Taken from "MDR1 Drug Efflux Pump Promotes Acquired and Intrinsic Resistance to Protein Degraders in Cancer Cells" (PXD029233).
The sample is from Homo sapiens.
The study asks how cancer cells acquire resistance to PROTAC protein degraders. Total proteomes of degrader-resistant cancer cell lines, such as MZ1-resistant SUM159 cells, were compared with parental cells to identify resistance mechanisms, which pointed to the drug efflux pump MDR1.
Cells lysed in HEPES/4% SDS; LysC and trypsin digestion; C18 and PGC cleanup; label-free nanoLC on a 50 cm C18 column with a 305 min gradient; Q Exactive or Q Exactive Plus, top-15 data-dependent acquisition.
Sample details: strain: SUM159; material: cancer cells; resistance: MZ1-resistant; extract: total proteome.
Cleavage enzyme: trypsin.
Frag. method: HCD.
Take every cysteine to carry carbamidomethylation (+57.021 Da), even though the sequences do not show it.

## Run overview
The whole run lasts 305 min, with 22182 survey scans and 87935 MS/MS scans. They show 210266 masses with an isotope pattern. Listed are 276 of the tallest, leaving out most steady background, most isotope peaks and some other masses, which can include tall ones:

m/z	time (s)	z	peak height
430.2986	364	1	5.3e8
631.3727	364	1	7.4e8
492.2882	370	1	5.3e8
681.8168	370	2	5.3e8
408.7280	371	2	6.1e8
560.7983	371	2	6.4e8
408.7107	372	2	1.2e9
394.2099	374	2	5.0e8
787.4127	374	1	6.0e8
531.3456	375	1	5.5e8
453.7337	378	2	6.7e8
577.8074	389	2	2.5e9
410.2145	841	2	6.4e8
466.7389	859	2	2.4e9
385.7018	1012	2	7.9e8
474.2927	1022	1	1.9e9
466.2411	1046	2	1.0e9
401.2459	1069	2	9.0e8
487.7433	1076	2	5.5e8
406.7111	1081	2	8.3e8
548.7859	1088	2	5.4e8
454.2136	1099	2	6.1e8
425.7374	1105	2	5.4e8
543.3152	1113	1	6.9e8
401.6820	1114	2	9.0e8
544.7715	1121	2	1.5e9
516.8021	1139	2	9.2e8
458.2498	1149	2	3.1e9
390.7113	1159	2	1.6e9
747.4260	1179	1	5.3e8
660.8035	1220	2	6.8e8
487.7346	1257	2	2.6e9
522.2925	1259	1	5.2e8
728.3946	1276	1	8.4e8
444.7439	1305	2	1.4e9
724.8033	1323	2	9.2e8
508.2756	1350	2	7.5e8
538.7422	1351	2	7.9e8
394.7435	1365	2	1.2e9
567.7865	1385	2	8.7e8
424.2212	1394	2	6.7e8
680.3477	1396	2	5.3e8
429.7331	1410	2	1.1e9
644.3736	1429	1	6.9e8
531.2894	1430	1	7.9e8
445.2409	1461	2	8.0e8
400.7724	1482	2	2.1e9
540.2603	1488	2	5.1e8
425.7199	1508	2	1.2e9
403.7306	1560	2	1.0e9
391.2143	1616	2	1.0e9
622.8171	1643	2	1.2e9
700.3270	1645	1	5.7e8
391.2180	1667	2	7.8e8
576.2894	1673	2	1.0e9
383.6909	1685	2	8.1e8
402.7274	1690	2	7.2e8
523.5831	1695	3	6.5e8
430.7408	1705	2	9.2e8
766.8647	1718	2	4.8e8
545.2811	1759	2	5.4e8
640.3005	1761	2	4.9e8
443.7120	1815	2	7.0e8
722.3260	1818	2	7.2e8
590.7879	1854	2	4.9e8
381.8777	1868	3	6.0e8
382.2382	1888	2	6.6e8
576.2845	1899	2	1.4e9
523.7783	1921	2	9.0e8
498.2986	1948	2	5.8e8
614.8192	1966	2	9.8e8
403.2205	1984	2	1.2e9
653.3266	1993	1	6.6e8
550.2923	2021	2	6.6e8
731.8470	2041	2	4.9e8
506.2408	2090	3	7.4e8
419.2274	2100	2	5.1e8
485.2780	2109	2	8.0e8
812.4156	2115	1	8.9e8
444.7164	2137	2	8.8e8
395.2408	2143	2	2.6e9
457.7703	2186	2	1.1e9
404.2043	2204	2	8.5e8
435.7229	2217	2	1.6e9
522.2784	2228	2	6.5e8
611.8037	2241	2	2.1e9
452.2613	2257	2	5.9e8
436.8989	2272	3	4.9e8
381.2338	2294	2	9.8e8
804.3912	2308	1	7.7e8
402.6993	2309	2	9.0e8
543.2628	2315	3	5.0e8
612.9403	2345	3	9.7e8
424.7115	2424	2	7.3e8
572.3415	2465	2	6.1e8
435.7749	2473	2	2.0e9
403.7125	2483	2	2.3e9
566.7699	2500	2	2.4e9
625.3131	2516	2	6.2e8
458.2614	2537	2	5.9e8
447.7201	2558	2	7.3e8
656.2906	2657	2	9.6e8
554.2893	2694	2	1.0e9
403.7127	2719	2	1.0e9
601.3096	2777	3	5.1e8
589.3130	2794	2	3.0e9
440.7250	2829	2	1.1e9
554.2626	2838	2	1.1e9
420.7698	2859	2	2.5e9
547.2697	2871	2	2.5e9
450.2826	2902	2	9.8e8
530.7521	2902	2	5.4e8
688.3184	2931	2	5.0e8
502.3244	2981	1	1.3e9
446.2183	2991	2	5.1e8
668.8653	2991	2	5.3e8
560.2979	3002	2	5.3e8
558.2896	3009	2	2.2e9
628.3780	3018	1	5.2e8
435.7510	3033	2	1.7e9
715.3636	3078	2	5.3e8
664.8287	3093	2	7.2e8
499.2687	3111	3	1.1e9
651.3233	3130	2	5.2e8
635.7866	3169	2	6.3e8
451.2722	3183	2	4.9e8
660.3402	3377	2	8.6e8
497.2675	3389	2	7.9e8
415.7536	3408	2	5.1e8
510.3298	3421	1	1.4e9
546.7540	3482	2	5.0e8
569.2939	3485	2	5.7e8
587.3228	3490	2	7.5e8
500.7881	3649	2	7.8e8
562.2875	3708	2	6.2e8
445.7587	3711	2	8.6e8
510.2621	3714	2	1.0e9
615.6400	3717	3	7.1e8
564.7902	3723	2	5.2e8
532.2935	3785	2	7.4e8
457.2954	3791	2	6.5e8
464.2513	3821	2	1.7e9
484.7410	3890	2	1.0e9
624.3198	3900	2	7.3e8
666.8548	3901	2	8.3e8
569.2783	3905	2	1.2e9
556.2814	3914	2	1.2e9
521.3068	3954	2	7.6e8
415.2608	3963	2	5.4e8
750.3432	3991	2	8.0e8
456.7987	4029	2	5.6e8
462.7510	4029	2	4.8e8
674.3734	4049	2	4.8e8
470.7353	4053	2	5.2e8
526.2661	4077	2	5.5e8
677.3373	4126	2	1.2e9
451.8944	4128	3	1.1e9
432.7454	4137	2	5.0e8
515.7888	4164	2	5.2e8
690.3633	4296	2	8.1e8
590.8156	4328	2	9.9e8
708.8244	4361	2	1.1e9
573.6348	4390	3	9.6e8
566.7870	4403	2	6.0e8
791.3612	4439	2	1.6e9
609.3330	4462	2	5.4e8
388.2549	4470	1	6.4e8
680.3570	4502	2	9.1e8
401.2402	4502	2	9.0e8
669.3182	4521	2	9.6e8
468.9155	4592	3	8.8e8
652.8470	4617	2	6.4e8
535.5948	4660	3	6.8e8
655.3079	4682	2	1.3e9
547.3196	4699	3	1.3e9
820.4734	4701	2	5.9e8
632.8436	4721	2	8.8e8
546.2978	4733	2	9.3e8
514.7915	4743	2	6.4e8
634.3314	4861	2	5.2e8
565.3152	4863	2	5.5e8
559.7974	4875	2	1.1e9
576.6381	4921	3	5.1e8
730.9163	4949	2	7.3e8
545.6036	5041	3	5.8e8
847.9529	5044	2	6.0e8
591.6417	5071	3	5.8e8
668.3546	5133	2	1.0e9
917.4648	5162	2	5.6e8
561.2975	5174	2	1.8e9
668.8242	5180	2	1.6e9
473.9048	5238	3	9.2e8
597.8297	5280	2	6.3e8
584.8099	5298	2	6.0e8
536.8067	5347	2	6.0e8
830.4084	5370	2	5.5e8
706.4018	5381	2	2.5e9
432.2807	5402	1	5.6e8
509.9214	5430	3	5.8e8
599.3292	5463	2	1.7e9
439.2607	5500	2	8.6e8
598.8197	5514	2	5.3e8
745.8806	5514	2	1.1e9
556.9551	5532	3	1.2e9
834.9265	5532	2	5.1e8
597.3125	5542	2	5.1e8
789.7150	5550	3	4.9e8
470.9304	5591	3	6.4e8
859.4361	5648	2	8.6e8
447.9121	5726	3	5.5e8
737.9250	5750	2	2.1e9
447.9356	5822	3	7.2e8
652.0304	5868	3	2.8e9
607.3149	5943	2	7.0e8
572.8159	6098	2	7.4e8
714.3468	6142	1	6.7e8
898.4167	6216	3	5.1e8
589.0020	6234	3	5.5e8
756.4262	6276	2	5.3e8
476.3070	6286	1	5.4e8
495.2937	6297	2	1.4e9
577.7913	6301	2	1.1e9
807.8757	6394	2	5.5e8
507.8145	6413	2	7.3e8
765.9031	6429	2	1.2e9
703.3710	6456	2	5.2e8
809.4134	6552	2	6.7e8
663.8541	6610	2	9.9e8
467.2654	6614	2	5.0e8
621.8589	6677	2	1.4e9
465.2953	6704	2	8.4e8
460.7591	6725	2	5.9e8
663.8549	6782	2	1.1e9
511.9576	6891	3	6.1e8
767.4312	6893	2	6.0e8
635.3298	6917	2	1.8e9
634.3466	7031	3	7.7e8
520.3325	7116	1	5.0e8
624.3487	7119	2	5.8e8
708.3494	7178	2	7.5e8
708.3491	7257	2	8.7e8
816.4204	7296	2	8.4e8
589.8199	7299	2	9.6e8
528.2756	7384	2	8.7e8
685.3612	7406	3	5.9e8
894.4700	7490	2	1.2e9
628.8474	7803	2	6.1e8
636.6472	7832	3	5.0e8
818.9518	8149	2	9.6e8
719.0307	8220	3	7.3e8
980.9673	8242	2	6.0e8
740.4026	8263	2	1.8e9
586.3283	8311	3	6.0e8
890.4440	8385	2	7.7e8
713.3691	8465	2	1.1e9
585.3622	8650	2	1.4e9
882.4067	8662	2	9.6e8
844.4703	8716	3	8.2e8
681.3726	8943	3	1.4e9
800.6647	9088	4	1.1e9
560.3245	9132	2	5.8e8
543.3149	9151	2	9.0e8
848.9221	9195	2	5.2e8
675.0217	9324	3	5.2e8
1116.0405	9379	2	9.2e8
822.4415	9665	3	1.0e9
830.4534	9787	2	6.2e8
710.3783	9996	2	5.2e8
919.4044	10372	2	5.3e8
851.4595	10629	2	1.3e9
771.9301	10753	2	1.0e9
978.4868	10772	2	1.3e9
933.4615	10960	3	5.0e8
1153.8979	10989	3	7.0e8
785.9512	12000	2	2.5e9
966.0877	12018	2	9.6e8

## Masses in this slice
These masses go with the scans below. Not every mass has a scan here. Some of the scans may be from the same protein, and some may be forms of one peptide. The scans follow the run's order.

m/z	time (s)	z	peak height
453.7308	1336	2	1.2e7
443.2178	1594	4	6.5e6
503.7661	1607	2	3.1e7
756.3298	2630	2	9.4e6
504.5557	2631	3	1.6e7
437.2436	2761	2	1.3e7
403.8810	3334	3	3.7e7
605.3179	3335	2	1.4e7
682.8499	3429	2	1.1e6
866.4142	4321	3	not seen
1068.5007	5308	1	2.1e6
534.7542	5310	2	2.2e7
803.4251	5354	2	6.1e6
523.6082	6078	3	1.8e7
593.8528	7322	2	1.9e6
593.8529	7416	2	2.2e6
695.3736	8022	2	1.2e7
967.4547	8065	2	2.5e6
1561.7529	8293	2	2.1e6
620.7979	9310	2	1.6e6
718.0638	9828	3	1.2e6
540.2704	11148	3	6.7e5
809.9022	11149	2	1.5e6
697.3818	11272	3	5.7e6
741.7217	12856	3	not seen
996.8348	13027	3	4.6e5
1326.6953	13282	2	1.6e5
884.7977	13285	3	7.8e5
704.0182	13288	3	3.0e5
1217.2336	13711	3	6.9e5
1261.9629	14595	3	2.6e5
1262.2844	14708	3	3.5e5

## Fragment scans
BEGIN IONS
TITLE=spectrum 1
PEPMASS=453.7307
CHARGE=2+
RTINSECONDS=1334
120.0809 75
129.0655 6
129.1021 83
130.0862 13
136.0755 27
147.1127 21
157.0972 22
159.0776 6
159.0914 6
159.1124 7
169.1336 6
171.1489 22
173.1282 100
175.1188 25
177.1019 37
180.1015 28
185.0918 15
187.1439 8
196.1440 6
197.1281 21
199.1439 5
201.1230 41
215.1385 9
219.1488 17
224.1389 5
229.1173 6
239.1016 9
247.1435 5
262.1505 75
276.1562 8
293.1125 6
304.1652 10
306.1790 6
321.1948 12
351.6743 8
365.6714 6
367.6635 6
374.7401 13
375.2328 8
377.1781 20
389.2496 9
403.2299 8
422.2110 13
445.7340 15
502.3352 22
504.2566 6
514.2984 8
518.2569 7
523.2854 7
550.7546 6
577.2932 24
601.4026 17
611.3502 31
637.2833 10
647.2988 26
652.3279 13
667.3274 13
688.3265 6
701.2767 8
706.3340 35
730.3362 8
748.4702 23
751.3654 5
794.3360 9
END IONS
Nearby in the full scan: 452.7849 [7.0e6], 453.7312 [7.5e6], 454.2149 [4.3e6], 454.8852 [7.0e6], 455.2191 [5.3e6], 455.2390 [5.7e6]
What each peak is: a2+ at 173.1282; y1+ at 175.1188; b2+ at 201.1230; y5+ at 577.2932; y6-H2O+ at 688.3265; y6+ at 706.3340
Leading candidate: SLEVSDTR
Certainty: 0.85
Could also be: other, probability 0.15
From: Interleukin-1 receptor-associated kinase 4 (IRAK4, Q9NWZ3)

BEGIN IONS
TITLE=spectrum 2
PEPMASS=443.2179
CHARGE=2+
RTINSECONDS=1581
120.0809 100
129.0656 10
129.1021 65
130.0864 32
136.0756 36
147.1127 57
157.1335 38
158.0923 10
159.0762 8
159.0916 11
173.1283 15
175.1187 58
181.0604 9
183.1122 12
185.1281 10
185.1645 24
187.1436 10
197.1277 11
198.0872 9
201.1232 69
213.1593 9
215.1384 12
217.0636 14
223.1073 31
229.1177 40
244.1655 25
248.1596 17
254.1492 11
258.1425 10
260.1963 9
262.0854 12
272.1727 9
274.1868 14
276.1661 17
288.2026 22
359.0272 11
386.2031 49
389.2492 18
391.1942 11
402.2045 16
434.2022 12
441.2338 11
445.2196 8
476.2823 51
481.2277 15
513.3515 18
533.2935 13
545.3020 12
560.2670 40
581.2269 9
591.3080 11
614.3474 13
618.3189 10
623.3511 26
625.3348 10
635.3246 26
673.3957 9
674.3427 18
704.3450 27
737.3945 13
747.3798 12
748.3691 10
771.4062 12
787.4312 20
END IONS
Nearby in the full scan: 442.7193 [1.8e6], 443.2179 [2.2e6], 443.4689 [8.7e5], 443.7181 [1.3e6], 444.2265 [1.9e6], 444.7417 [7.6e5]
What each peak is: F immonium at 120.0809; y1-NH3+ at 158.0923; y1+ at 175.1187; b2-CH4SO+ at 198.0872; b2+ at 262.0854; y2+ at 288.2026; y3+ at 389.2492; precursor-NH3++ at 434.2022; y4+ at 476.2823; y5+ at 623.3511; y6+ at 737.3945
Leading candidate: M[Oxidation]NFSTLR as its M+1 isotope
Certainty: 0.99
Could also be: none
From: Proteasome maturation protein (POMP, Q9Y244)

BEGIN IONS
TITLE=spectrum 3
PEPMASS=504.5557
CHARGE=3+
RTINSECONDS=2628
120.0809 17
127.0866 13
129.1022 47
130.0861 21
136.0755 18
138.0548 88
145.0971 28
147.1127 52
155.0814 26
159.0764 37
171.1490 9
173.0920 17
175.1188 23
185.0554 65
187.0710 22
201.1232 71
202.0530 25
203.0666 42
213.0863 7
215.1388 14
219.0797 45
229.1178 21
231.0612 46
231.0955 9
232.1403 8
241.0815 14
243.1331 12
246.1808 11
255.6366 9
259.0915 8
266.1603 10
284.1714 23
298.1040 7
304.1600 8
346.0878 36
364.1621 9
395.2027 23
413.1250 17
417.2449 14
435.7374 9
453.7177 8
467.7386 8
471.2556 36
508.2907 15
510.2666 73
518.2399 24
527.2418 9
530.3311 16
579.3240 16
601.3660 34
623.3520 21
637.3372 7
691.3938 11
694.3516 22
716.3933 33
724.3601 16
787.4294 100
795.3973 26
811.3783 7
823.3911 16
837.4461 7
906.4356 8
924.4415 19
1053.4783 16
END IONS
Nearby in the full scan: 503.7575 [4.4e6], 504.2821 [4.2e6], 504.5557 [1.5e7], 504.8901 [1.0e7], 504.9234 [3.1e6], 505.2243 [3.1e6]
What each peak is: y1-H2O+ at 129.1022; y1-NH3+ at 130.0861; y1+ at 147.1127; a2+ at 203.0666; b2+ at 231.0612; y4++ at 255.6366; y2-H2O+ at 266.1603; y2+ at 284.1714; b3+ at 346.0878; internal-PEH at 364.1621; y3-H2O+ at 395.2027; y8-H2O++ at 453.7177; y4+ at 510.2666; y9-H2O++ at 518.2399; y9++ at 527.2418; y5+ at 623.3520; y7+ at 795.3973; y8-H2O+ at 906.4356; y8+ at 924.4415; y9+ at 1053.4783
Leading candidate: DDDIEEGDLPEHK
Certainty: 0.99
Could also be: none
From: LRP chaperone MESD (MESD, Q14696)

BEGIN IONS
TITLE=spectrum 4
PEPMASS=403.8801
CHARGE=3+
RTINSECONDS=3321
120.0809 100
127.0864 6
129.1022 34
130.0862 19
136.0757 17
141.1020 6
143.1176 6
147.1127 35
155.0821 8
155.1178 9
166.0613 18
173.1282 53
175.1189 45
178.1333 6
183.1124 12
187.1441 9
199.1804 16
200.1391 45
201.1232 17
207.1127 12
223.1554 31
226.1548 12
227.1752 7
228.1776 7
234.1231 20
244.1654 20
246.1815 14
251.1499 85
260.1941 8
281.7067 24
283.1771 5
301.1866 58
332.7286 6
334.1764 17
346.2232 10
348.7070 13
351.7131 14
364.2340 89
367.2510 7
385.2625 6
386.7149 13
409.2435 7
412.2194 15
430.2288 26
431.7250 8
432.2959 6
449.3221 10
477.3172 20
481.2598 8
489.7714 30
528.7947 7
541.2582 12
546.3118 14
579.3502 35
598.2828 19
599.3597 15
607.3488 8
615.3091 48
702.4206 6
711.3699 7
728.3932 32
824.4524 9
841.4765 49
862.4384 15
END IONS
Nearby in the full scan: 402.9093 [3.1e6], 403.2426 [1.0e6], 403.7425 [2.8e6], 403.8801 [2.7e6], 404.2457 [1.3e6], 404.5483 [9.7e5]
What each peak is: y1-H2O+ at 129.1022; y1-NH3+ at 130.0862; y1+ at 147.1127; y3++ at 187.1441; a2+ at 223.1554; y4++ at 244.1654; b2+ at 251.1499; y2+ at 260.1941; y5++ at 301.1866
Leading candidate: HLQDDNNLLK
Certainty: 0.98
Could also be: none
From: Centriolin (CNTRL, Q7Z7A1)

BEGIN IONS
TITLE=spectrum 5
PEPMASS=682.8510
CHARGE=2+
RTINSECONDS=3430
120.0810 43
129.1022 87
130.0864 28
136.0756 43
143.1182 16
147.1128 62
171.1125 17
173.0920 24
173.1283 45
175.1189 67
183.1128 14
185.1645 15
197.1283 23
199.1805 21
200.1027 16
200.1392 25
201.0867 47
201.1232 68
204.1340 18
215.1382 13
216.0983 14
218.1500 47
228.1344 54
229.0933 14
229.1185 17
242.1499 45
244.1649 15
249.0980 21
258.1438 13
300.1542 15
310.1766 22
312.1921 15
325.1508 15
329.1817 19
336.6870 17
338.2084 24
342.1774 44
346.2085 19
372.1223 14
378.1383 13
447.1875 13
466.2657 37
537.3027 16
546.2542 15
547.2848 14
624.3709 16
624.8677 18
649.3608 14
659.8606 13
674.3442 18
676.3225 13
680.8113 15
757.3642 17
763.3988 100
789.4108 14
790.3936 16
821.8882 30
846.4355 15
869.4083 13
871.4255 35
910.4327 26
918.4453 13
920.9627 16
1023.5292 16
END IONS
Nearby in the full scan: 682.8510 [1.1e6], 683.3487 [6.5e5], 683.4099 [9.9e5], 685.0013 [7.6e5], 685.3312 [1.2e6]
What each peak is: y1-H2O+ at 129.1022; y1-NH3+ at 130.0864; Y immonium at 136.0756; y1+ at 147.1128; a2+ at 200.1392; y2-NH3+ at 201.1232; y2+ at 218.1500; b2+ at 228.1344; internal-EVA at 300.1542; b3-NH3+ at 325.1508; b3+ at 342.1774; internal-PGYE at 447.1875; internal-PGYEV at 546.2542; y7+ at 763.3988; y8-CH4SO+ at 846.4355; y8+ at 910.4327
Leading candidate: INNLM[Oxidation]PGYEVAK
Certainty: 0.99
Could also be: none
From: Ceramide glucosyltransferase (UGCG, Q16739)

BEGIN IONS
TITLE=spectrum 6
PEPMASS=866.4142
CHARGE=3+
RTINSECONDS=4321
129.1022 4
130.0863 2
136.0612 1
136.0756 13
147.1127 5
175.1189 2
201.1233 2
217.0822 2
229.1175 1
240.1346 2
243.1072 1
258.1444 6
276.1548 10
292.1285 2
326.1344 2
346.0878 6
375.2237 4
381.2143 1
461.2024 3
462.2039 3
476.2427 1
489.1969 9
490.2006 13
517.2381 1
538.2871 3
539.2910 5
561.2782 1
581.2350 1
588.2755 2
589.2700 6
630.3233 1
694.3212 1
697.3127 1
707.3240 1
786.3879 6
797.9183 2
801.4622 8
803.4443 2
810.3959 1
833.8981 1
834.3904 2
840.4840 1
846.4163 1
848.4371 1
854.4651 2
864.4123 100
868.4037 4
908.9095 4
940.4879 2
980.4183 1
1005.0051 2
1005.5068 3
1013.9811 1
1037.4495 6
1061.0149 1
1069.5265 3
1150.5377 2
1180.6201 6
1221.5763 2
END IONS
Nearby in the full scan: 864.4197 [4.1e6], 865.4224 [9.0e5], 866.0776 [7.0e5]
What each peak is: y1-H2O+ at 129.1022; y1-NH3+ at 130.0863; y1+ at 147.1127; b3+ at 346.0878; y3+ at 381.2143; y14++ at 797.9183; y15++ at 854.4651; b16-NH3++ at 908.9095; y17++ at 940.4879; y18++ at 1005.0051; y18++ isotope at 1005.5068; y19-NH3++ at 1061.0149; y19++ at 1069.5265
Leading candidate: DDDIEEGDLPEHKRPSAPVDFSK as its M+1 isotope
Certainty: 0.90
Could also be: none
From: LRP chaperone MESD (MESD, Q14696)

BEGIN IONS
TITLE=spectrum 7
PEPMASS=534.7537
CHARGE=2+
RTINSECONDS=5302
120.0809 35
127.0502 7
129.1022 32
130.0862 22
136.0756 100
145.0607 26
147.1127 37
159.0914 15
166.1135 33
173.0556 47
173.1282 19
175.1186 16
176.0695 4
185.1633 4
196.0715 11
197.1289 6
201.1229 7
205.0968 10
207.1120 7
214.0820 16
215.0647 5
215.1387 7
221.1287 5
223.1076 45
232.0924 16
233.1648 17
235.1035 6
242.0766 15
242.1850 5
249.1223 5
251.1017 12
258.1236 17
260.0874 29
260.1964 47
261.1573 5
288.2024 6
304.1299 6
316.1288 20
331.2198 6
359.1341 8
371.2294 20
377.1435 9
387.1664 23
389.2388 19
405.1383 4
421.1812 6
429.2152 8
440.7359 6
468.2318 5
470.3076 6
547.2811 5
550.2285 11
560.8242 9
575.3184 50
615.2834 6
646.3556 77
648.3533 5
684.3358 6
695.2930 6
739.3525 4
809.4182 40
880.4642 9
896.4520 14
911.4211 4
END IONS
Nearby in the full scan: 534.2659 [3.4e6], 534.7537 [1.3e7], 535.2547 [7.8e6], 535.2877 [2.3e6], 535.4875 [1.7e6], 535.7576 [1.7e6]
What each peak is: y1-H2O+ at 129.1022; y1-NH3+ at 130.0862; Y immonium at 136.0756; a2+ at 145.0607; y1+ at 147.1127; W immonium at 159.0914; b2+ at 173.0556; internal-SY-CO at 223.1076; a3+ at 232.0924; b3-H2O+ at 242.0766; y2-H2O+ at 242.1850; internal-SY at 251.1017; internal-AW at 258.1236; b3+ at 260.0874; y2+ at 260.1964; internal-WE at 316.1288; y3-H2O+ at 371.2294; internal-AWE at 387.1664; y3+ at 389.2388; b4-H2O+ at 405.1383; internal-WEI at 429.2152; y8-H2O++ at 468.2318; internal-YAWE at 550.2285; y4+ at 575.3184; y5+ at 646.3556; y6+ at 809.4182; y7+ at 896.4520
Leading candidate: DGSYAWEIK
Certainty: 0.99
Could also be: none
From: LRP chaperone MESD (MESD, Q14696)

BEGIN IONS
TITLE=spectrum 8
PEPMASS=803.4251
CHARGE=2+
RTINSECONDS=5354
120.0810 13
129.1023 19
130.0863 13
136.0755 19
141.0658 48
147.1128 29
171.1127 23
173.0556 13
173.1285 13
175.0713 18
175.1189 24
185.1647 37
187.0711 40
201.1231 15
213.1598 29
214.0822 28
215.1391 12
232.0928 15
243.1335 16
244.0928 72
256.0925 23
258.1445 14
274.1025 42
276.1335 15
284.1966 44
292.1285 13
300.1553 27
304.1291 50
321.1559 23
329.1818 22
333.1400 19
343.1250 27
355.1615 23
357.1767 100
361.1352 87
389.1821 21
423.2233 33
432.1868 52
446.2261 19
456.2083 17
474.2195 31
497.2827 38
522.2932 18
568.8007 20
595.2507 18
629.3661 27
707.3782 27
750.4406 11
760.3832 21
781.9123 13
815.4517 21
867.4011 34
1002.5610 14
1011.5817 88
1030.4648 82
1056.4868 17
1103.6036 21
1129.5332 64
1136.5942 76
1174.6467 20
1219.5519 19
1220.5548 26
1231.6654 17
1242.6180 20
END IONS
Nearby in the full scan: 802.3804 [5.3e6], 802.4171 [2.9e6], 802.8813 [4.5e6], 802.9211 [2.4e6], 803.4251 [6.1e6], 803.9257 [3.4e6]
What each peak is: y1-H2O+ at 129.1023; y1-NH3+ at 130.0863; y1+ at 147.1128; b2+ at 244.0928; y2-H2O+ at 258.1445; a3+ at 329.1818; b3+ at 357.1767; y10++ at 568.8007; y7+ at 815.4517; y10+ at 1136.5942; y11-H2O+ at 1231.6654
Leading candidate: NELLPSHPLELSEK
Certainty: 0.90
Could also be: none
From: Proteasome maturation protein (POMP, Q9Y244)

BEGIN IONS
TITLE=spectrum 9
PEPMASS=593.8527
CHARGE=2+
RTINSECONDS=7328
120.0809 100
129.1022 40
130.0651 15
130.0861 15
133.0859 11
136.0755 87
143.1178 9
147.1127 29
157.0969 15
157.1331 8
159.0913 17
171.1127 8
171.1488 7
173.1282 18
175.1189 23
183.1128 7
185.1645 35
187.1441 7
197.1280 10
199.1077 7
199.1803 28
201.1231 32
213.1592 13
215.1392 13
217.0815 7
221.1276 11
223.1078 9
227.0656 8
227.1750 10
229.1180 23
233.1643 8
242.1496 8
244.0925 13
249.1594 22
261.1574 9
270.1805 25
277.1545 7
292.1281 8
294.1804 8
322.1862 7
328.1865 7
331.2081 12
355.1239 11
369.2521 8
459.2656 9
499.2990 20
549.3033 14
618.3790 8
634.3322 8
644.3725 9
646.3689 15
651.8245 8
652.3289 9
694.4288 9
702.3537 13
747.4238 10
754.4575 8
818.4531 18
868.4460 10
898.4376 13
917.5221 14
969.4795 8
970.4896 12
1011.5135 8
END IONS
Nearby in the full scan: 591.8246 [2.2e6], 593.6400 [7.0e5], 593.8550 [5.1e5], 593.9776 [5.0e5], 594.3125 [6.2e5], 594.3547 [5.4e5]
What each peak is: a1+ at 129.1022; b1+ at 157.0969; y1+ at 175.1189; b2+ at 270.1805; b3+ at 369.2521; y8++ at 459.2656; y5+ at 634.3322; y6+ at 747.4238; y7-CH4SO+ at 754.4575; y7+ at 818.4531; y8+ at 917.5221
Leading candidate: [Carbamyl]-LIVALM[Oxidation]KPSR
Certainty: 0.80
Could also be: other, probability 0.20
From: Annexin A5 (ANXA5, P08758), if the peptide is right

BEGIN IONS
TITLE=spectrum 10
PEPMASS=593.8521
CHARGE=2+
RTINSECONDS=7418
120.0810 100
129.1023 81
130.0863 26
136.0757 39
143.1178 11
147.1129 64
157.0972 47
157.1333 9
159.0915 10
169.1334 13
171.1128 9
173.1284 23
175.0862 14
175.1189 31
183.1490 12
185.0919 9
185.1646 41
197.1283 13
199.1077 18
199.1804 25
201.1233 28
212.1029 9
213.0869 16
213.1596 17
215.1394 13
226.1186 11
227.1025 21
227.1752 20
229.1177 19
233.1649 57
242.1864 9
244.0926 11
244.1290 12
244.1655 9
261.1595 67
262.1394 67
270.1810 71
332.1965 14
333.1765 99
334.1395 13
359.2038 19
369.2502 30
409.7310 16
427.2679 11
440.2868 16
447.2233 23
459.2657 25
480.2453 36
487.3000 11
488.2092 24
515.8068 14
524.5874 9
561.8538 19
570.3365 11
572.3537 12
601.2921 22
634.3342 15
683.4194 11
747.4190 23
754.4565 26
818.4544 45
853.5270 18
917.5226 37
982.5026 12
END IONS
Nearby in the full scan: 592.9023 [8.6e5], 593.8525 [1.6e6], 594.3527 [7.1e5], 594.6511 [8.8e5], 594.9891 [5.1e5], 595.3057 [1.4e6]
What each peak is: a1+ at 129.1023; b1+ at 157.0972; y1+ at 175.1189; a2+ at 242.1864; b2+ at 270.1810; y3+ at 359.2038; b3+ at 369.2502; y7++ at 409.7310; y8-CH4SO++ at 427.2679; b4+ at 440.2868; y8++ at 459.2657; y4+ at 487.3000; y9++ at 515.8068; precursor-CH4SO++ at 561.8538; y5-CH4SO+ at 570.3365; y5+ at 634.3342; y6-CH4SO+ at 683.4194; y6+ at 747.4190; y7-CH4SO+ at 754.4565; y7+ at 818.4544; y8-CH4SO+ at 853.5270; y8+ at 917.5226
Leading candidate: [Carbamyl]-LIVALM[Oxidation]KPSR
Certainty: 0.85
Could also be: other, probability 0.15
From: Annexin A5 (ANXA5, P08758)

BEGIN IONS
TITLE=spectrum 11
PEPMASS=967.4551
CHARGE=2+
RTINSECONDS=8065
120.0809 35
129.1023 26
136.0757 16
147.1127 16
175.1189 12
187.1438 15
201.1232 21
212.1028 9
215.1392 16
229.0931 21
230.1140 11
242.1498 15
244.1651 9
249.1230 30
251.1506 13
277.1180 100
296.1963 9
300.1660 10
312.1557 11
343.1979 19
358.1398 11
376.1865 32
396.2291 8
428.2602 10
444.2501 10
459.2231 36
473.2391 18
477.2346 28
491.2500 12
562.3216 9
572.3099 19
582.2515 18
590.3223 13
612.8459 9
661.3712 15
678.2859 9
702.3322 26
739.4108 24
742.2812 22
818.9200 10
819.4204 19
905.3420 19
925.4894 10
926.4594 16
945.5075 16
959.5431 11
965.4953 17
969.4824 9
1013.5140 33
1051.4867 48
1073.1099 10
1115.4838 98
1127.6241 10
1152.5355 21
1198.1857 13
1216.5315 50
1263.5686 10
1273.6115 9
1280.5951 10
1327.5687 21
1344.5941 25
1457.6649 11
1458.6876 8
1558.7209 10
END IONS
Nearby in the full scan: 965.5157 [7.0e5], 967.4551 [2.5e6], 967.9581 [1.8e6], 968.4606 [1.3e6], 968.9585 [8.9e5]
What each peak is: F immonium at 120.0809; y1-H2O+ at 129.1023; Y immonium at 136.0757; y1+ at 147.1127; internal-TL-CO at 187.1438; internal-VT at 201.1232; internal-QT-H2O at 212.1028; internal-TL at 215.1392; internal-QT at 230.1140; internal-LQ at 242.1498; a2+ at 249.1230; b2+ at 277.1180; internal-TLQ at 343.1979; b3+ at 376.1865; b4-H2O+ at 459.2231; b4+ at 477.2346; a5+ at 562.3216; b5-H2O+ at 572.3099; y5+ at 582.2515; b5+ at 590.3223; y6-CH4SO+ at 678.2859; y6+ at 742.2812; b7+ at 819.4204; y7+ at 905.3420; y9-CH4SO+ at 1051.4867; y9+ at 1115.4838; y10-CH4SO+ at 1152.5355; y10+ at 1216.5315; y11-CH4SO+ at 1280.5951; y11-NH3+ at 1327.5687; y11+ at 1344.5941; y12+ at 1457.6649; y13+ at 1558.7209
Leading candidate: FEVTLQTPLYCSM[Oxidation]NSK
Certainty: 0.99
Could also be: none
From: CD109 antigen (CD109, Q6YHK3)

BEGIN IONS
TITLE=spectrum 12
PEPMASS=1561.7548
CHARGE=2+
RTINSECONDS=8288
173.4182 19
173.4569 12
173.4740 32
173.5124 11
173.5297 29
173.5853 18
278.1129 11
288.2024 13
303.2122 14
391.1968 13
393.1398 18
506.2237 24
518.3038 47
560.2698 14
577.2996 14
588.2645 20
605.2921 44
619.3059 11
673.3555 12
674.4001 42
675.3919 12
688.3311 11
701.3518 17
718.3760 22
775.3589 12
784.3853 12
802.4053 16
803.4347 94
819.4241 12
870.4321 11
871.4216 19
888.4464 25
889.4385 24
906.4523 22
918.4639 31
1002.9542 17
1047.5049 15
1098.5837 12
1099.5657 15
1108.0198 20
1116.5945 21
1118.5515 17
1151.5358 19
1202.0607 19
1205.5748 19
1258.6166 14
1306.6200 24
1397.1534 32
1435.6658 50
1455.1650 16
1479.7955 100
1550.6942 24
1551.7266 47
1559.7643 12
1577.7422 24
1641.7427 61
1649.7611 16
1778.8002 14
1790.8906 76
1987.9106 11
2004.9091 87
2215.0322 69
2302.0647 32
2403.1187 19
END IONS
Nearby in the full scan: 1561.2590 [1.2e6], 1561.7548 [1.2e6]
What each peak is: internal-NY at 278.1129; y2+ at 303.2122; internal-NYL at 391.1968; internal-DNY at 393.1398; internal-LDNY at 506.2237; y4+ at 518.3038; a5+ at 577.2996; b5-NH3+ at 588.2645; b5+ at 605.2921; y6+ at 674.4001; b6-NH3+ at 701.3518; b6+ at 718.3760; y7+ at 803.4347; b7+ at 819.4241; b8-H2O+ at 888.4464; b8+ at 906.4523; y8+ at 918.4639; y18++ at 1002.9542; y9+ at 1047.5049; b10-H2O+ at 1098.5837; b10-NH3+ at 1099.5657; y20++ at 1108.0198; b10+ at 1116.5945; y10+ at 1118.5515; y21++ at 1151.5358; y22++ at 1202.0607; y11+ at 1205.5748; y12+ at 1306.6200; y25++ at 1397.1534; y13+ at 1435.6658; y14+ at 1550.6942; precursor-H2O++ at 1551.7266; y15+ at 1649.7611; y16+ at 1778.8002; y18+ at 2004.9091; y20+ at 2215.0322; y21+ at 2302.0647; y22+ at 2403.1187
Leading candidate: VLDNYLTSPLPEEVDETSAEDEGVSQRK as its M+2 isotope
Certainty: 0.99
Could also be: none
From: Chloride intracellular channel protein 1 (CLIC1, O00299)

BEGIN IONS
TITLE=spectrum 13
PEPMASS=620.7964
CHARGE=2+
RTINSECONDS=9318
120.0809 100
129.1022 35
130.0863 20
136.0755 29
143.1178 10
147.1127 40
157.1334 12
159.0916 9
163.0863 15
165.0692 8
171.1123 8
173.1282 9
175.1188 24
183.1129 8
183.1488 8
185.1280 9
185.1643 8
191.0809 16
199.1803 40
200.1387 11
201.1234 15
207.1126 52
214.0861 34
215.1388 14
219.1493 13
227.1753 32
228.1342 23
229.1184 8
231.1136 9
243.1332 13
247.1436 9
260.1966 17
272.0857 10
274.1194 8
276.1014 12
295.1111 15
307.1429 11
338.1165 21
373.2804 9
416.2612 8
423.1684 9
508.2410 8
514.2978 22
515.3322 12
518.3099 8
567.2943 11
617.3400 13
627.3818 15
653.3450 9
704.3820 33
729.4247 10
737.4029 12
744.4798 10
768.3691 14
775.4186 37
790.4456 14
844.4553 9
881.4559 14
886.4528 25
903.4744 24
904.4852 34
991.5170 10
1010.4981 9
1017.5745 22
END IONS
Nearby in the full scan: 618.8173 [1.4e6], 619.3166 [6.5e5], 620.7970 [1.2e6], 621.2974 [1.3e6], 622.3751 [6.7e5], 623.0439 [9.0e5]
What each peak is: F immonium at 120.0809; y1-H2O+ at 129.1022; y1-NH3+ at 130.0863; y1+ at 147.1127; a1+ at 163.0863; b1+ at 191.0809; y2+ at 260.1966; b2-CH4SO+ at 274.1194; b2+ at 338.1165; y3+ at 373.2804; y6+ at 704.3820; y7+ at 775.4186; y8-NH3+ at 886.4528; y8+ at 903.4744
Leading candidate: [Carbamyl]-FM[Oxidation]QASEDLLK
Certainty: 0.90
Could also be: none
From: a variant or close relative of Nucleoside diphosphate kinase B (NME2, P22392)

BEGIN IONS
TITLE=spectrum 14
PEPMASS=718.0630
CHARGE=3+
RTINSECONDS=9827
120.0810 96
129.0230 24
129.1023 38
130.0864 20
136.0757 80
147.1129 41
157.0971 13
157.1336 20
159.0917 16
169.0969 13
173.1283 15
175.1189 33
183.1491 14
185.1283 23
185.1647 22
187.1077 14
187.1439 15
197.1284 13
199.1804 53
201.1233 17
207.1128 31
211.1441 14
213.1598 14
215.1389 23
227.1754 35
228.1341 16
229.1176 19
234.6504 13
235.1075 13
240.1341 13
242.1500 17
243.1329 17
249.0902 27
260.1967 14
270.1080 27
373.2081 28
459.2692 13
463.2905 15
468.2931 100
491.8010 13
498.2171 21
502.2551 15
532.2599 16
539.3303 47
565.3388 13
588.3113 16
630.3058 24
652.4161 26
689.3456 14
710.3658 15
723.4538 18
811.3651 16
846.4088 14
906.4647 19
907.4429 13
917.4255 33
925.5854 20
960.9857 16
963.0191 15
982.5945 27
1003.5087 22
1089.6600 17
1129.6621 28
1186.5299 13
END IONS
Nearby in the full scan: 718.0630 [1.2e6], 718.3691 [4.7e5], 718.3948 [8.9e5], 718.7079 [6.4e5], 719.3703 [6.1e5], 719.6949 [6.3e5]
What each peak is: F immonium at 120.0810; y1-H2O+ at 129.1023; y1-NH3+ at 130.0864; Y immonium at 136.0757; y1+ at 147.1129; y3++ at 187.1077; y4-H2O++ at 242.1500; b2+ at 249.0902; y3+ at 373.2081; y8++ at 463.2905; y9++ at 491.8010; y10++ at 565.3388; b7+ at 811.3651; y9+ at 982.5945; y10+ at 1129.6621
Leading candidate: M[Oxidation]TYQSIAIVFGPTLLKPEK
Certainty: 0.90
Could also be: none
From: Rho GTPase-activating protein 12 (ARHGAP12, Q8IWW6)

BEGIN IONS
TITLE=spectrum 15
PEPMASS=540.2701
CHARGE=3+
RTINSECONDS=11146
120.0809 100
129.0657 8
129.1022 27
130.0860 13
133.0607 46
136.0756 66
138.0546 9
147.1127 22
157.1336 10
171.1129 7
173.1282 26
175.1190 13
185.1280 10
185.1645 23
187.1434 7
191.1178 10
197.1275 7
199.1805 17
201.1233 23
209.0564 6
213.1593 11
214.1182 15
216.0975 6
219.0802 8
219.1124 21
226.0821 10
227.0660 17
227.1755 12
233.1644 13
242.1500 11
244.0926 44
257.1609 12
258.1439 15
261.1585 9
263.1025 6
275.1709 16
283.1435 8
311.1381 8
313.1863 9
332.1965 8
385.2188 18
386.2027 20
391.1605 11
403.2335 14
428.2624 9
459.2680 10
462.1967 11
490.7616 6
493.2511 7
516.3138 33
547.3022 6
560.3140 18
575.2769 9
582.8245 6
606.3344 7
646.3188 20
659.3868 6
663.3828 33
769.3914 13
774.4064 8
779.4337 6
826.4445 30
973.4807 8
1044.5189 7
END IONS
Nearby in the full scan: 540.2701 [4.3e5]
What each peak is: F immonium at 120.0809; y1-H2O+ at 129.1022; y1-NH3+ at 130.0860; Y immonium at 136.0756; y1+ at 147.1127; internal-AL-CO at 157.1336; internal-AL at 185.1280; internal-FA-CO at 191.1178; a2+ at 216.0975; internal-AM[Oxidation] at 219.0802; internal-FA at 219.1124; b2-H2O+ at 226.0821; b2-NH3+ at 227.0660; internal-FI-CO at 233.1644; internal-IQ at 242.1500; b2+ at 244.0926; y2-H2O+ at 257.1609; y2-NH3+ at 258.1439; internal-FI at 261.1585; y2+ at 275.1709; internal-YF-CO at 283.1435; internal-YF at 311.1381; y5++ at 332.1965; y3-H2O+ at 385.2188; y3-NH3+ at 386.2027; b3+ at 391.1605; y3+ at 403.2335; b4+ at 462.1967; y4+ at 516.3138; b5+ at 575.2769; b6+ at 646.3188; y5+ at 663.3828; y6+ at 826.4445; y7+ at 973.4807; y8+ at 1044.5189
Leading candidate: DQFALAM[Oxidation]YFIQQK
Certainty: 0.99
Could also be: none
From: Epidermal growth factor receptor substrate 15-like 1 (EPS15L1, Q9UBC2)

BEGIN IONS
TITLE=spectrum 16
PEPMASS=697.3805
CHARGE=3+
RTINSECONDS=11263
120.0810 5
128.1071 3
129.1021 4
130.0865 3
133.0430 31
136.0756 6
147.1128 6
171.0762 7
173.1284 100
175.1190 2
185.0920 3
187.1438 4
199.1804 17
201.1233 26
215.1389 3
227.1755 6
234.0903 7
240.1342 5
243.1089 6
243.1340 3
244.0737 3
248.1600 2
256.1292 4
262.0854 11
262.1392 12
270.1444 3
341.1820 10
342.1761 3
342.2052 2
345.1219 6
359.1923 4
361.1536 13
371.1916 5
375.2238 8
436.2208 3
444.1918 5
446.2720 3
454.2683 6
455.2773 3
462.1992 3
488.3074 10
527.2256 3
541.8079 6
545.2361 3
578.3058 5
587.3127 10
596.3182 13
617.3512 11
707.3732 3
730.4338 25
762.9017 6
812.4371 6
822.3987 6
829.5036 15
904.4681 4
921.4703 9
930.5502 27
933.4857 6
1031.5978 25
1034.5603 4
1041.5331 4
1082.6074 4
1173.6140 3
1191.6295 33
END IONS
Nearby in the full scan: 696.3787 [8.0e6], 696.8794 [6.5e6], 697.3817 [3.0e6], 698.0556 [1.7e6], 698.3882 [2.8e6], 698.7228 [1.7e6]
What each peak is: nothing assigned
Leading candidate: none found

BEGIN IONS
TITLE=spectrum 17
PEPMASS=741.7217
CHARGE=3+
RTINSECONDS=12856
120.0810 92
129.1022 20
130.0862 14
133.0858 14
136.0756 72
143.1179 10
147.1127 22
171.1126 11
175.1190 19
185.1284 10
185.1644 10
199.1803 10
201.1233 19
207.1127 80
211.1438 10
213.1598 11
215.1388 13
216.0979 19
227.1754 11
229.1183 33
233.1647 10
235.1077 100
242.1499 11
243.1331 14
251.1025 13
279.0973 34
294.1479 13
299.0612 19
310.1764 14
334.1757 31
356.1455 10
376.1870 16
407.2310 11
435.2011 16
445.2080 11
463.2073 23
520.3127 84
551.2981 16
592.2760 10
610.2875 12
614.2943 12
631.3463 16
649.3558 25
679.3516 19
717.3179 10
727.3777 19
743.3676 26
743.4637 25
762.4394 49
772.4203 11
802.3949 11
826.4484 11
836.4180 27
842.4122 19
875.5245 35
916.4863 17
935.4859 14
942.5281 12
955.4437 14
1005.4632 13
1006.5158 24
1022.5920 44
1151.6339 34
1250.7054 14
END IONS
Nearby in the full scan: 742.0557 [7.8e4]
What each peak is: y1-H2O+ at 129.1022; y1-NH3+ at 130.0862; Y immonium at 136.0756; y1+ at 147.1127; a2+ at 251.1025; b2+ at 279.0973; y2+ at 294.1479; y3+ at 407.2310; y7-CH4SO+ at 772.4203; y7+ at 836.4180; y17++ at 916.4863; y8+ at 935.4859; y9-CH4SO+ at 942.5281; b9+ at 1005.4632; y9+ at 1006.5158
Leading candidate: YDLPPYAANIVAVSQDVLM[Oxidation]K
Certainty: 0.90
Could also be: none
From: Importin-13 (IPO13, O94829)

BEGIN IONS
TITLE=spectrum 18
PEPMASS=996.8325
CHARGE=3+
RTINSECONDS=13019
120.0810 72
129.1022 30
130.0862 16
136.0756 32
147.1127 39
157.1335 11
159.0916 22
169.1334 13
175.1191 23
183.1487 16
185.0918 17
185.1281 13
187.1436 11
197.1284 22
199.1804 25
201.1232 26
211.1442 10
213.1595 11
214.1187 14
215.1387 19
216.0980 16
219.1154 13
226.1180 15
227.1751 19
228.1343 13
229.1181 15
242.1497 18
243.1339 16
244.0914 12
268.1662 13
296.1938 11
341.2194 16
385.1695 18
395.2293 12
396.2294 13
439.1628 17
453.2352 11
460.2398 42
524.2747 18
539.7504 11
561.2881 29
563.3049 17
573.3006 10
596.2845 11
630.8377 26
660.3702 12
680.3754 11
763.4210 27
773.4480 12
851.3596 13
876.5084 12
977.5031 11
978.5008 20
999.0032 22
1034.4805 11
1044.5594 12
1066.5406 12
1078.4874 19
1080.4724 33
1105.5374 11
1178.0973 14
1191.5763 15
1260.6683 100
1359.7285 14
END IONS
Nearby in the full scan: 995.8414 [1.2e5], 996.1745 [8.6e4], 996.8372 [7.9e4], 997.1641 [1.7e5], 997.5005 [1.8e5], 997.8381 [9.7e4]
What each peak is: F immonium at 120.0810; y1-H2O+ at 129.1022; y1-NH3+ at 130.0862; y1+ at 147.1127; internal-NLL at 341.2194; internal-PSEA at 385.1695; internal-SGFM[Oxidation] at 439.1628; y5+ at 563.3049; y11-H2O++ at 573.3006; y12++ at 630.8377; y13++ at 680.3754; y7+ at 763.4210; b8+ at 851.3596; y8+ at 876.5084; b10+ at 1078.4874; b11+ at 1191.5763; y12+ at 1260.6683; y13+ at 1359.7285
Leading candidate: SGMALM[Dioxidation]EVNLLSGFM[Oxidation]VPSEAISLSETVK
Certainty: 0.25
Could also be: SGM[Dioxidation]ALMEVNLLSGFM[Oxidation]VPSEAISLSETVK, probability 0.15; other, probability 0.60
The site of the modification is ambiguous.
From: CD109 antigen (CD109, Q6YHK3), if the peptide is right

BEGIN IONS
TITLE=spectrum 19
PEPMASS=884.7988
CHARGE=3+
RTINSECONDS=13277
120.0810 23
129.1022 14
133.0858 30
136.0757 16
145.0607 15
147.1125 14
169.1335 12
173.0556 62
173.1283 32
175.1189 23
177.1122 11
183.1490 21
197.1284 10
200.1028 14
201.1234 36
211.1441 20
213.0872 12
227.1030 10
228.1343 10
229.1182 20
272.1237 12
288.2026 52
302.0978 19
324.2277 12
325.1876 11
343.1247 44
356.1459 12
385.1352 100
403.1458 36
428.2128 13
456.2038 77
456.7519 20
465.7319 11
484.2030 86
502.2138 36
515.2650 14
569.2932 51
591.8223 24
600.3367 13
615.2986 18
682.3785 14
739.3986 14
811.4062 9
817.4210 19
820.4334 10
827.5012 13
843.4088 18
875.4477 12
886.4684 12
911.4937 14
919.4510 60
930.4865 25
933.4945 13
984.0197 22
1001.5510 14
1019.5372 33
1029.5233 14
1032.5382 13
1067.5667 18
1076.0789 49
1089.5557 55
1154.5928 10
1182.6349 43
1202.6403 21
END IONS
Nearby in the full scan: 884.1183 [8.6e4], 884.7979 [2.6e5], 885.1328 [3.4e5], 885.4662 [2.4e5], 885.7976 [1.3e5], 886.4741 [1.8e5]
What each peak is: a1+ at 145.0607; b1+ at 173.0556; internal-TV-CO at 173.1283; y1+ at 175.1189; internal-QA at 200.1028; internal-TV at 201.1234; internal-VQ at 228.1343; internal-DL at 229.1182; y2+ at 288.2026; b2+ at 302.0978; b3-H2O+ at 385.1352; b3+ at 403.1458; internal-QADL at 428.2128; y8-H2O++ at 456.7519; b4-H2O+ at 484.2030; b4+ at 502.2138; b5+ at 615.2986; y7+ at 817.4210; y16-NH3++ at 875.4477; y17++ at 933.4945; y18++ at 984.0197; y19++ at 1019.5372; y9+ at 1067.5667; y20++ at 1076.0789; y10+ at 1154.5928
Leading candidate: [Carbamyl]-EETVLATVQALQTASHLSQQADLR
Certainty: 0.90
Could also be: none
From: Dolichyl-diphosphooligosaccharide--protein glycosyltransferase subunit 2 (RPN2, P04844)

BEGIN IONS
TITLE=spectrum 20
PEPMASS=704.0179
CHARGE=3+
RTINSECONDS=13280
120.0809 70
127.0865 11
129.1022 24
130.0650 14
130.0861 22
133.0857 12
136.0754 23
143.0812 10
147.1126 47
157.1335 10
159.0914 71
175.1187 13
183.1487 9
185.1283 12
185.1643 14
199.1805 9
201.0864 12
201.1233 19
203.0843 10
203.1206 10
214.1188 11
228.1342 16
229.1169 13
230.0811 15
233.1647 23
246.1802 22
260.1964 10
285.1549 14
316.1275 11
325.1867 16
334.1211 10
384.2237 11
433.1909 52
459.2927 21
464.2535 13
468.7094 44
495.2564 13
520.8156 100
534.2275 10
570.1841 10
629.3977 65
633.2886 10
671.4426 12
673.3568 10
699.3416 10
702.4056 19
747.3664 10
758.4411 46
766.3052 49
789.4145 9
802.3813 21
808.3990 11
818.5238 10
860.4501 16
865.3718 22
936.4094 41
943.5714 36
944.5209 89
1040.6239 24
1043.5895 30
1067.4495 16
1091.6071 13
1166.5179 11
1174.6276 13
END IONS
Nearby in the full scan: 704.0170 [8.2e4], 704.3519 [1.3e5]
What each peak is: y1-H2O+ at 129.1022; y1-NH3+ at 130.0861; Y immonium at 136.0754; y1+ at 147.1126; W immonium at 159.0914; internal-AM at 203.0843; internal-NV at 214.1188; internal-LN at 228.1342; y2+ at 246.1802; internal-GLN at 285.1549; internal-WE at 316.1275; internal-GLNV at 384.2237; y4+ at 459.2927; y8-NH3++ at 464.2535; b5+ at 570.1841; y6+ at 629.3977; y7+ at 758.4411; b7+ at 766.3052; b8+ at 865.3718; b9+ at 936.4094; y8+ at 944.5209; y9+ at 1043.5895; b10+ at 1067.4495; b11+ at 1166.5179; y10+ at 1174.6276
Leading candidate: YM[Oxidation]N[Deamidated]SGPVVAMVWEGLNVVK
Certainty: 0.95
Could also be: none
From: Nucleoside diphosphate kinase B (NME2, P22392) (or a close relative)

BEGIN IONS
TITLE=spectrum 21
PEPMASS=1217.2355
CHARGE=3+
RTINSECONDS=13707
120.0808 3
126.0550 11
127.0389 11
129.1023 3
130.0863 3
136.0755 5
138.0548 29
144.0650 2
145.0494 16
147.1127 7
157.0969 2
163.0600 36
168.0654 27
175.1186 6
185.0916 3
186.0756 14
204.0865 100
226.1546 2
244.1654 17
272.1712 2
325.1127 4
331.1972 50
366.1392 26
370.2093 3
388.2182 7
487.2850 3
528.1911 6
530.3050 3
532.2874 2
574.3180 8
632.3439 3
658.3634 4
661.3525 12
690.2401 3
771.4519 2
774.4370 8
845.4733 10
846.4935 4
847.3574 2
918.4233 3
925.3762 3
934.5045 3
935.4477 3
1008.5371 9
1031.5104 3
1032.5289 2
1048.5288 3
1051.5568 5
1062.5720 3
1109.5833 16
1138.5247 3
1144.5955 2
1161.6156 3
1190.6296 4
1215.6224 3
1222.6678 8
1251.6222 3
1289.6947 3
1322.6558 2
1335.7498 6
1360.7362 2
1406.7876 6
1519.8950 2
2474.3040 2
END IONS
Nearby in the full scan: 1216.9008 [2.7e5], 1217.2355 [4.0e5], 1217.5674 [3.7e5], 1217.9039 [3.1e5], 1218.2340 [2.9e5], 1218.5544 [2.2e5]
What each peak is: nothing assigned
Leading candidate: no peptide assigned

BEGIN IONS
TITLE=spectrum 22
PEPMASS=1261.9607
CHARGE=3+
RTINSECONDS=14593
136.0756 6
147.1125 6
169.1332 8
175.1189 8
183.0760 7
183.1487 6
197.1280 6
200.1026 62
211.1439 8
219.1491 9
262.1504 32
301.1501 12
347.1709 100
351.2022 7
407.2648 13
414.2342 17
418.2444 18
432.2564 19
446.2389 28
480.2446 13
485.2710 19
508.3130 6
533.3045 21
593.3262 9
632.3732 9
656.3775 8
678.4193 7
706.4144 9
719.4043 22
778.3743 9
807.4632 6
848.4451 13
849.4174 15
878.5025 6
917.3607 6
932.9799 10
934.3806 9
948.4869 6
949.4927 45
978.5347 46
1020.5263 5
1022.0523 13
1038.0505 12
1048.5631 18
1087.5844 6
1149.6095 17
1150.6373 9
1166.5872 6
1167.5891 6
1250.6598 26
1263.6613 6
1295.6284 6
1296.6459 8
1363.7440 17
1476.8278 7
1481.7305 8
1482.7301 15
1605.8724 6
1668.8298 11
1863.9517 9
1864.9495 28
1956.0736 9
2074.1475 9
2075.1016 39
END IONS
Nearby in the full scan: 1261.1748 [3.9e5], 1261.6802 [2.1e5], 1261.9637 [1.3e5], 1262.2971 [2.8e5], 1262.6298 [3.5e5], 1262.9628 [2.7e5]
What each peak is: Y immonium at 136.0756; y1+ at 175.1189; y2+ at 262.1504; y7-H2O++ at 351.2022; y4+ at 432.2564; internal-PGPVE at 480.2446; y5+ at 533.3045; internal-PGPVEI at 593.3262; y6+ at 632.3732; y7+ at 719.4043; y8+ at 848.4451; b9-NH3+ at 917.3607; y9+ at 949.4927; y19++ at 978.5347; y20++ at 1022.0523; y10+ at 1048.5631; y11+ at 1149.6095; y12+ at 1250.6598; y13+ at 1363.7440; y14+ at 1476.8278; y15+ at 1605.8724; y19+ at 1956.0736
Leading candidate: NVM[Oxidation]DSSNGLSEYLDLSSPGPVEILTTVTESVTGISR
Certainty: 0.90
Could also be: none
From: CD109 antigen (CD109, Q6YHK3)

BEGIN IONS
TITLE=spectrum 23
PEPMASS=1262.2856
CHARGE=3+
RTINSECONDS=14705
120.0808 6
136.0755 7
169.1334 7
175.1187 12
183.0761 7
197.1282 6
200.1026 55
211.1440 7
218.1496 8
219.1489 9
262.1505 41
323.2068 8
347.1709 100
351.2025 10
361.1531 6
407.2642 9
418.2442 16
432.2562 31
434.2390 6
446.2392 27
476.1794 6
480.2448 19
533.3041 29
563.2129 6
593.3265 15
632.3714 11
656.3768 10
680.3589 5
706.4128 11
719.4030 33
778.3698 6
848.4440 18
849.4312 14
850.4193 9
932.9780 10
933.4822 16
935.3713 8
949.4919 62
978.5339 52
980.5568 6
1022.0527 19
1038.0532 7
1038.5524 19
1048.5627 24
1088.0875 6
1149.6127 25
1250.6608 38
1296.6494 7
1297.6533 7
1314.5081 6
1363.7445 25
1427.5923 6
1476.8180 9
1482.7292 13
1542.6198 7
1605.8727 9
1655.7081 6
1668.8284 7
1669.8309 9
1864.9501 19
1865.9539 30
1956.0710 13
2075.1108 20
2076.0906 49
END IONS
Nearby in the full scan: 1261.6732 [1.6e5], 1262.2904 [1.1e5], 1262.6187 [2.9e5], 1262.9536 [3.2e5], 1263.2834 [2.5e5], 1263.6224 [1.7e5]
Compared with scan 22, this peptide measures about 0.97 Da heavier. Recurring here: that scan's y11+, y12+, y13+, y14+, y15+, y19+, y19++ and y20++.
What each peak is: Y immonium at 136.0755; internal-PV-CO at 169.1334; y1+ at 175.1187; internal-PV at 197.1282; y2+ at 262.1505; y7-H2O++ at 351.2025; b3+ at 361.1531; y4+ at 432.2562; b4+ at 476.1794; internal-PGPVE at 480.2448; y5+ at 533.3041; b5+ at 563.2129; internal-PGPVEI at 593.3265; y6+ at 632.3714; y7+ at 719.4030; y8+ at 848.4440; b9+ at 935.3713; y9+ at 949.4919; y19++ at 978.5339; y20++ at 1022.0527; y10+ at 1048.5627; y11+ at 1149.6127; y12+ at 1250.6608; b12+ at 1314.5081; y13+ at 1363.7445; b13+ at 1427.5923; y14+ at 1476.8180; b14+ at 1542.6198; y15+ at 1605.8727; b15+ at 1655.7081; y19+ at 1956.0710
Leading candidate: NVM[Oxidation]DSSN[Deamidated]GLSEYLDLSSPGPVEILTTVTESVTGISR
Certainty: 0.95
Could also be: none
From: CD109 antigen (CD109, Q6YHK3)

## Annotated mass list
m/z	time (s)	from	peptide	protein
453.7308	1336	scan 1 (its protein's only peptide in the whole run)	SLEVSDTR	IRAK4 (rests on one peptide)
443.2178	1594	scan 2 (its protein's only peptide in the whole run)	M[Oxidation]NFSTLR as its M+1 isotope	POMP (rests on one peptide)
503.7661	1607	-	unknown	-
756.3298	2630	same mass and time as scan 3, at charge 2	DDDIEEGDLPEHK	MESD
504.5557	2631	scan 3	DDDIEEGDLPEHK	MESD
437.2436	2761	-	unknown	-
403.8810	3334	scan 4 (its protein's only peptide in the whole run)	HLQDDNNLLK	CNTRL (rests on one peptide)
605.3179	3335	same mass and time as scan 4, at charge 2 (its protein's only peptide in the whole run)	HLQDDNNLLK	CNTRL (rests on one peptide)
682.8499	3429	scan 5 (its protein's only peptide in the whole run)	INNLM[Oxidation]PGYEVAK	UGCG (rests on one peptide)
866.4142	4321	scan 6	DDDIEEGDLPEHKRPSAPVDFSK as its M+1 isotope	MESD
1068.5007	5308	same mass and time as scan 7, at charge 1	DGSYAWEIK	MESD
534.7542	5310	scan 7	DGSYAWEIK	MESD
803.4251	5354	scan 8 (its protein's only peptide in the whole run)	NELLPSHPLELSEK	POMP (rests on one peptide)
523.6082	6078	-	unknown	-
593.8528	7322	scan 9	[Carbamyl]-LIVALM[Oxidation]KPSR (uncertain)	ANXA5, if the peptide is right
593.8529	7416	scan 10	[Carbamyl]-LIVALM[Oxidation]KPSR	ANXA5
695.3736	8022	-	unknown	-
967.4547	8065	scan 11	FEVTLQTPLYCSM[Oxidation]NSK	CD109
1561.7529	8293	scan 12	VLDNYLTSPLPEEVDETSAEDEGVSQRK as its M+2 isotope	CLIC1
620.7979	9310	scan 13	[Carbamyl]-FM[Oxidation]QASEDLLK	a variant or close relative of NME2
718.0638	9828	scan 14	M[Oxidation]TYQSIAIVFGPTLLKPEK	ARHGAP12
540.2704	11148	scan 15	DQFALAM[Oxidation]YFIQQK	EPS15L1
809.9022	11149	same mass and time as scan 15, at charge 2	DQFALAM[Oxidation]YFIQQK	EPS15L1
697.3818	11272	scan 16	unknown	-
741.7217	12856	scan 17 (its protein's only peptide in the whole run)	YDLPPYAANIVAVSQDVLM[Oxidation]K	IPO13 (rests on one peptide)
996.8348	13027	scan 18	SGMALM[Dioxidation]EVNLLSGFM[Oxidation]VPSEAISLSETVK (only a guess)	CD109, if the peptide is right
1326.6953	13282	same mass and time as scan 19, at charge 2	[Carbamyl]-EETVLATVQALQTASHLSQQADLR	RPN2
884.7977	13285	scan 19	[Carbamyl]-EETVLATVQALQTASHLSQQADLR	RPN2
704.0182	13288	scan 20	YM[Oxidation]N[Deamidated]SGPVVAMVWEGLNVVK	NME2 (or a close relative)
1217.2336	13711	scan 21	unknown	-
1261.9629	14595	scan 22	NVM[Oxidation]DSSNGLSEYLDLSSPGPVEILTTVTESVTGISR	CD109
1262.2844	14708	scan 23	NVM[Oxidation]DSSN[Deamidated]GLSEYLDLSSPGPVEILTTVTESVTGISR	CD109

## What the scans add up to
- Scans 2 and 8: 2 peptides of Proteasome maturation protein (POMP, Q9Y244). These scans cover residues 40-53 and 62-68 of its 141 residues.
- Scans 3, 6 and 7: 3 peptides of LRP chaperone MESD (MESD, Q14696). These scans cover residues 73-95 and 163-171 of its 234 residues.
- Scans 11, 22 and 23: 2 peptides of CD109 antigen (CD109, Q6YHK3). These scans cover residues 229-244 and 301-336 of its 1445 residues. Scan 18 may belong here too.
- Scans 13 and 20: 2 peptides of Nucleoside diphosphate kinase B (NME2, P22392) or of its close relatives.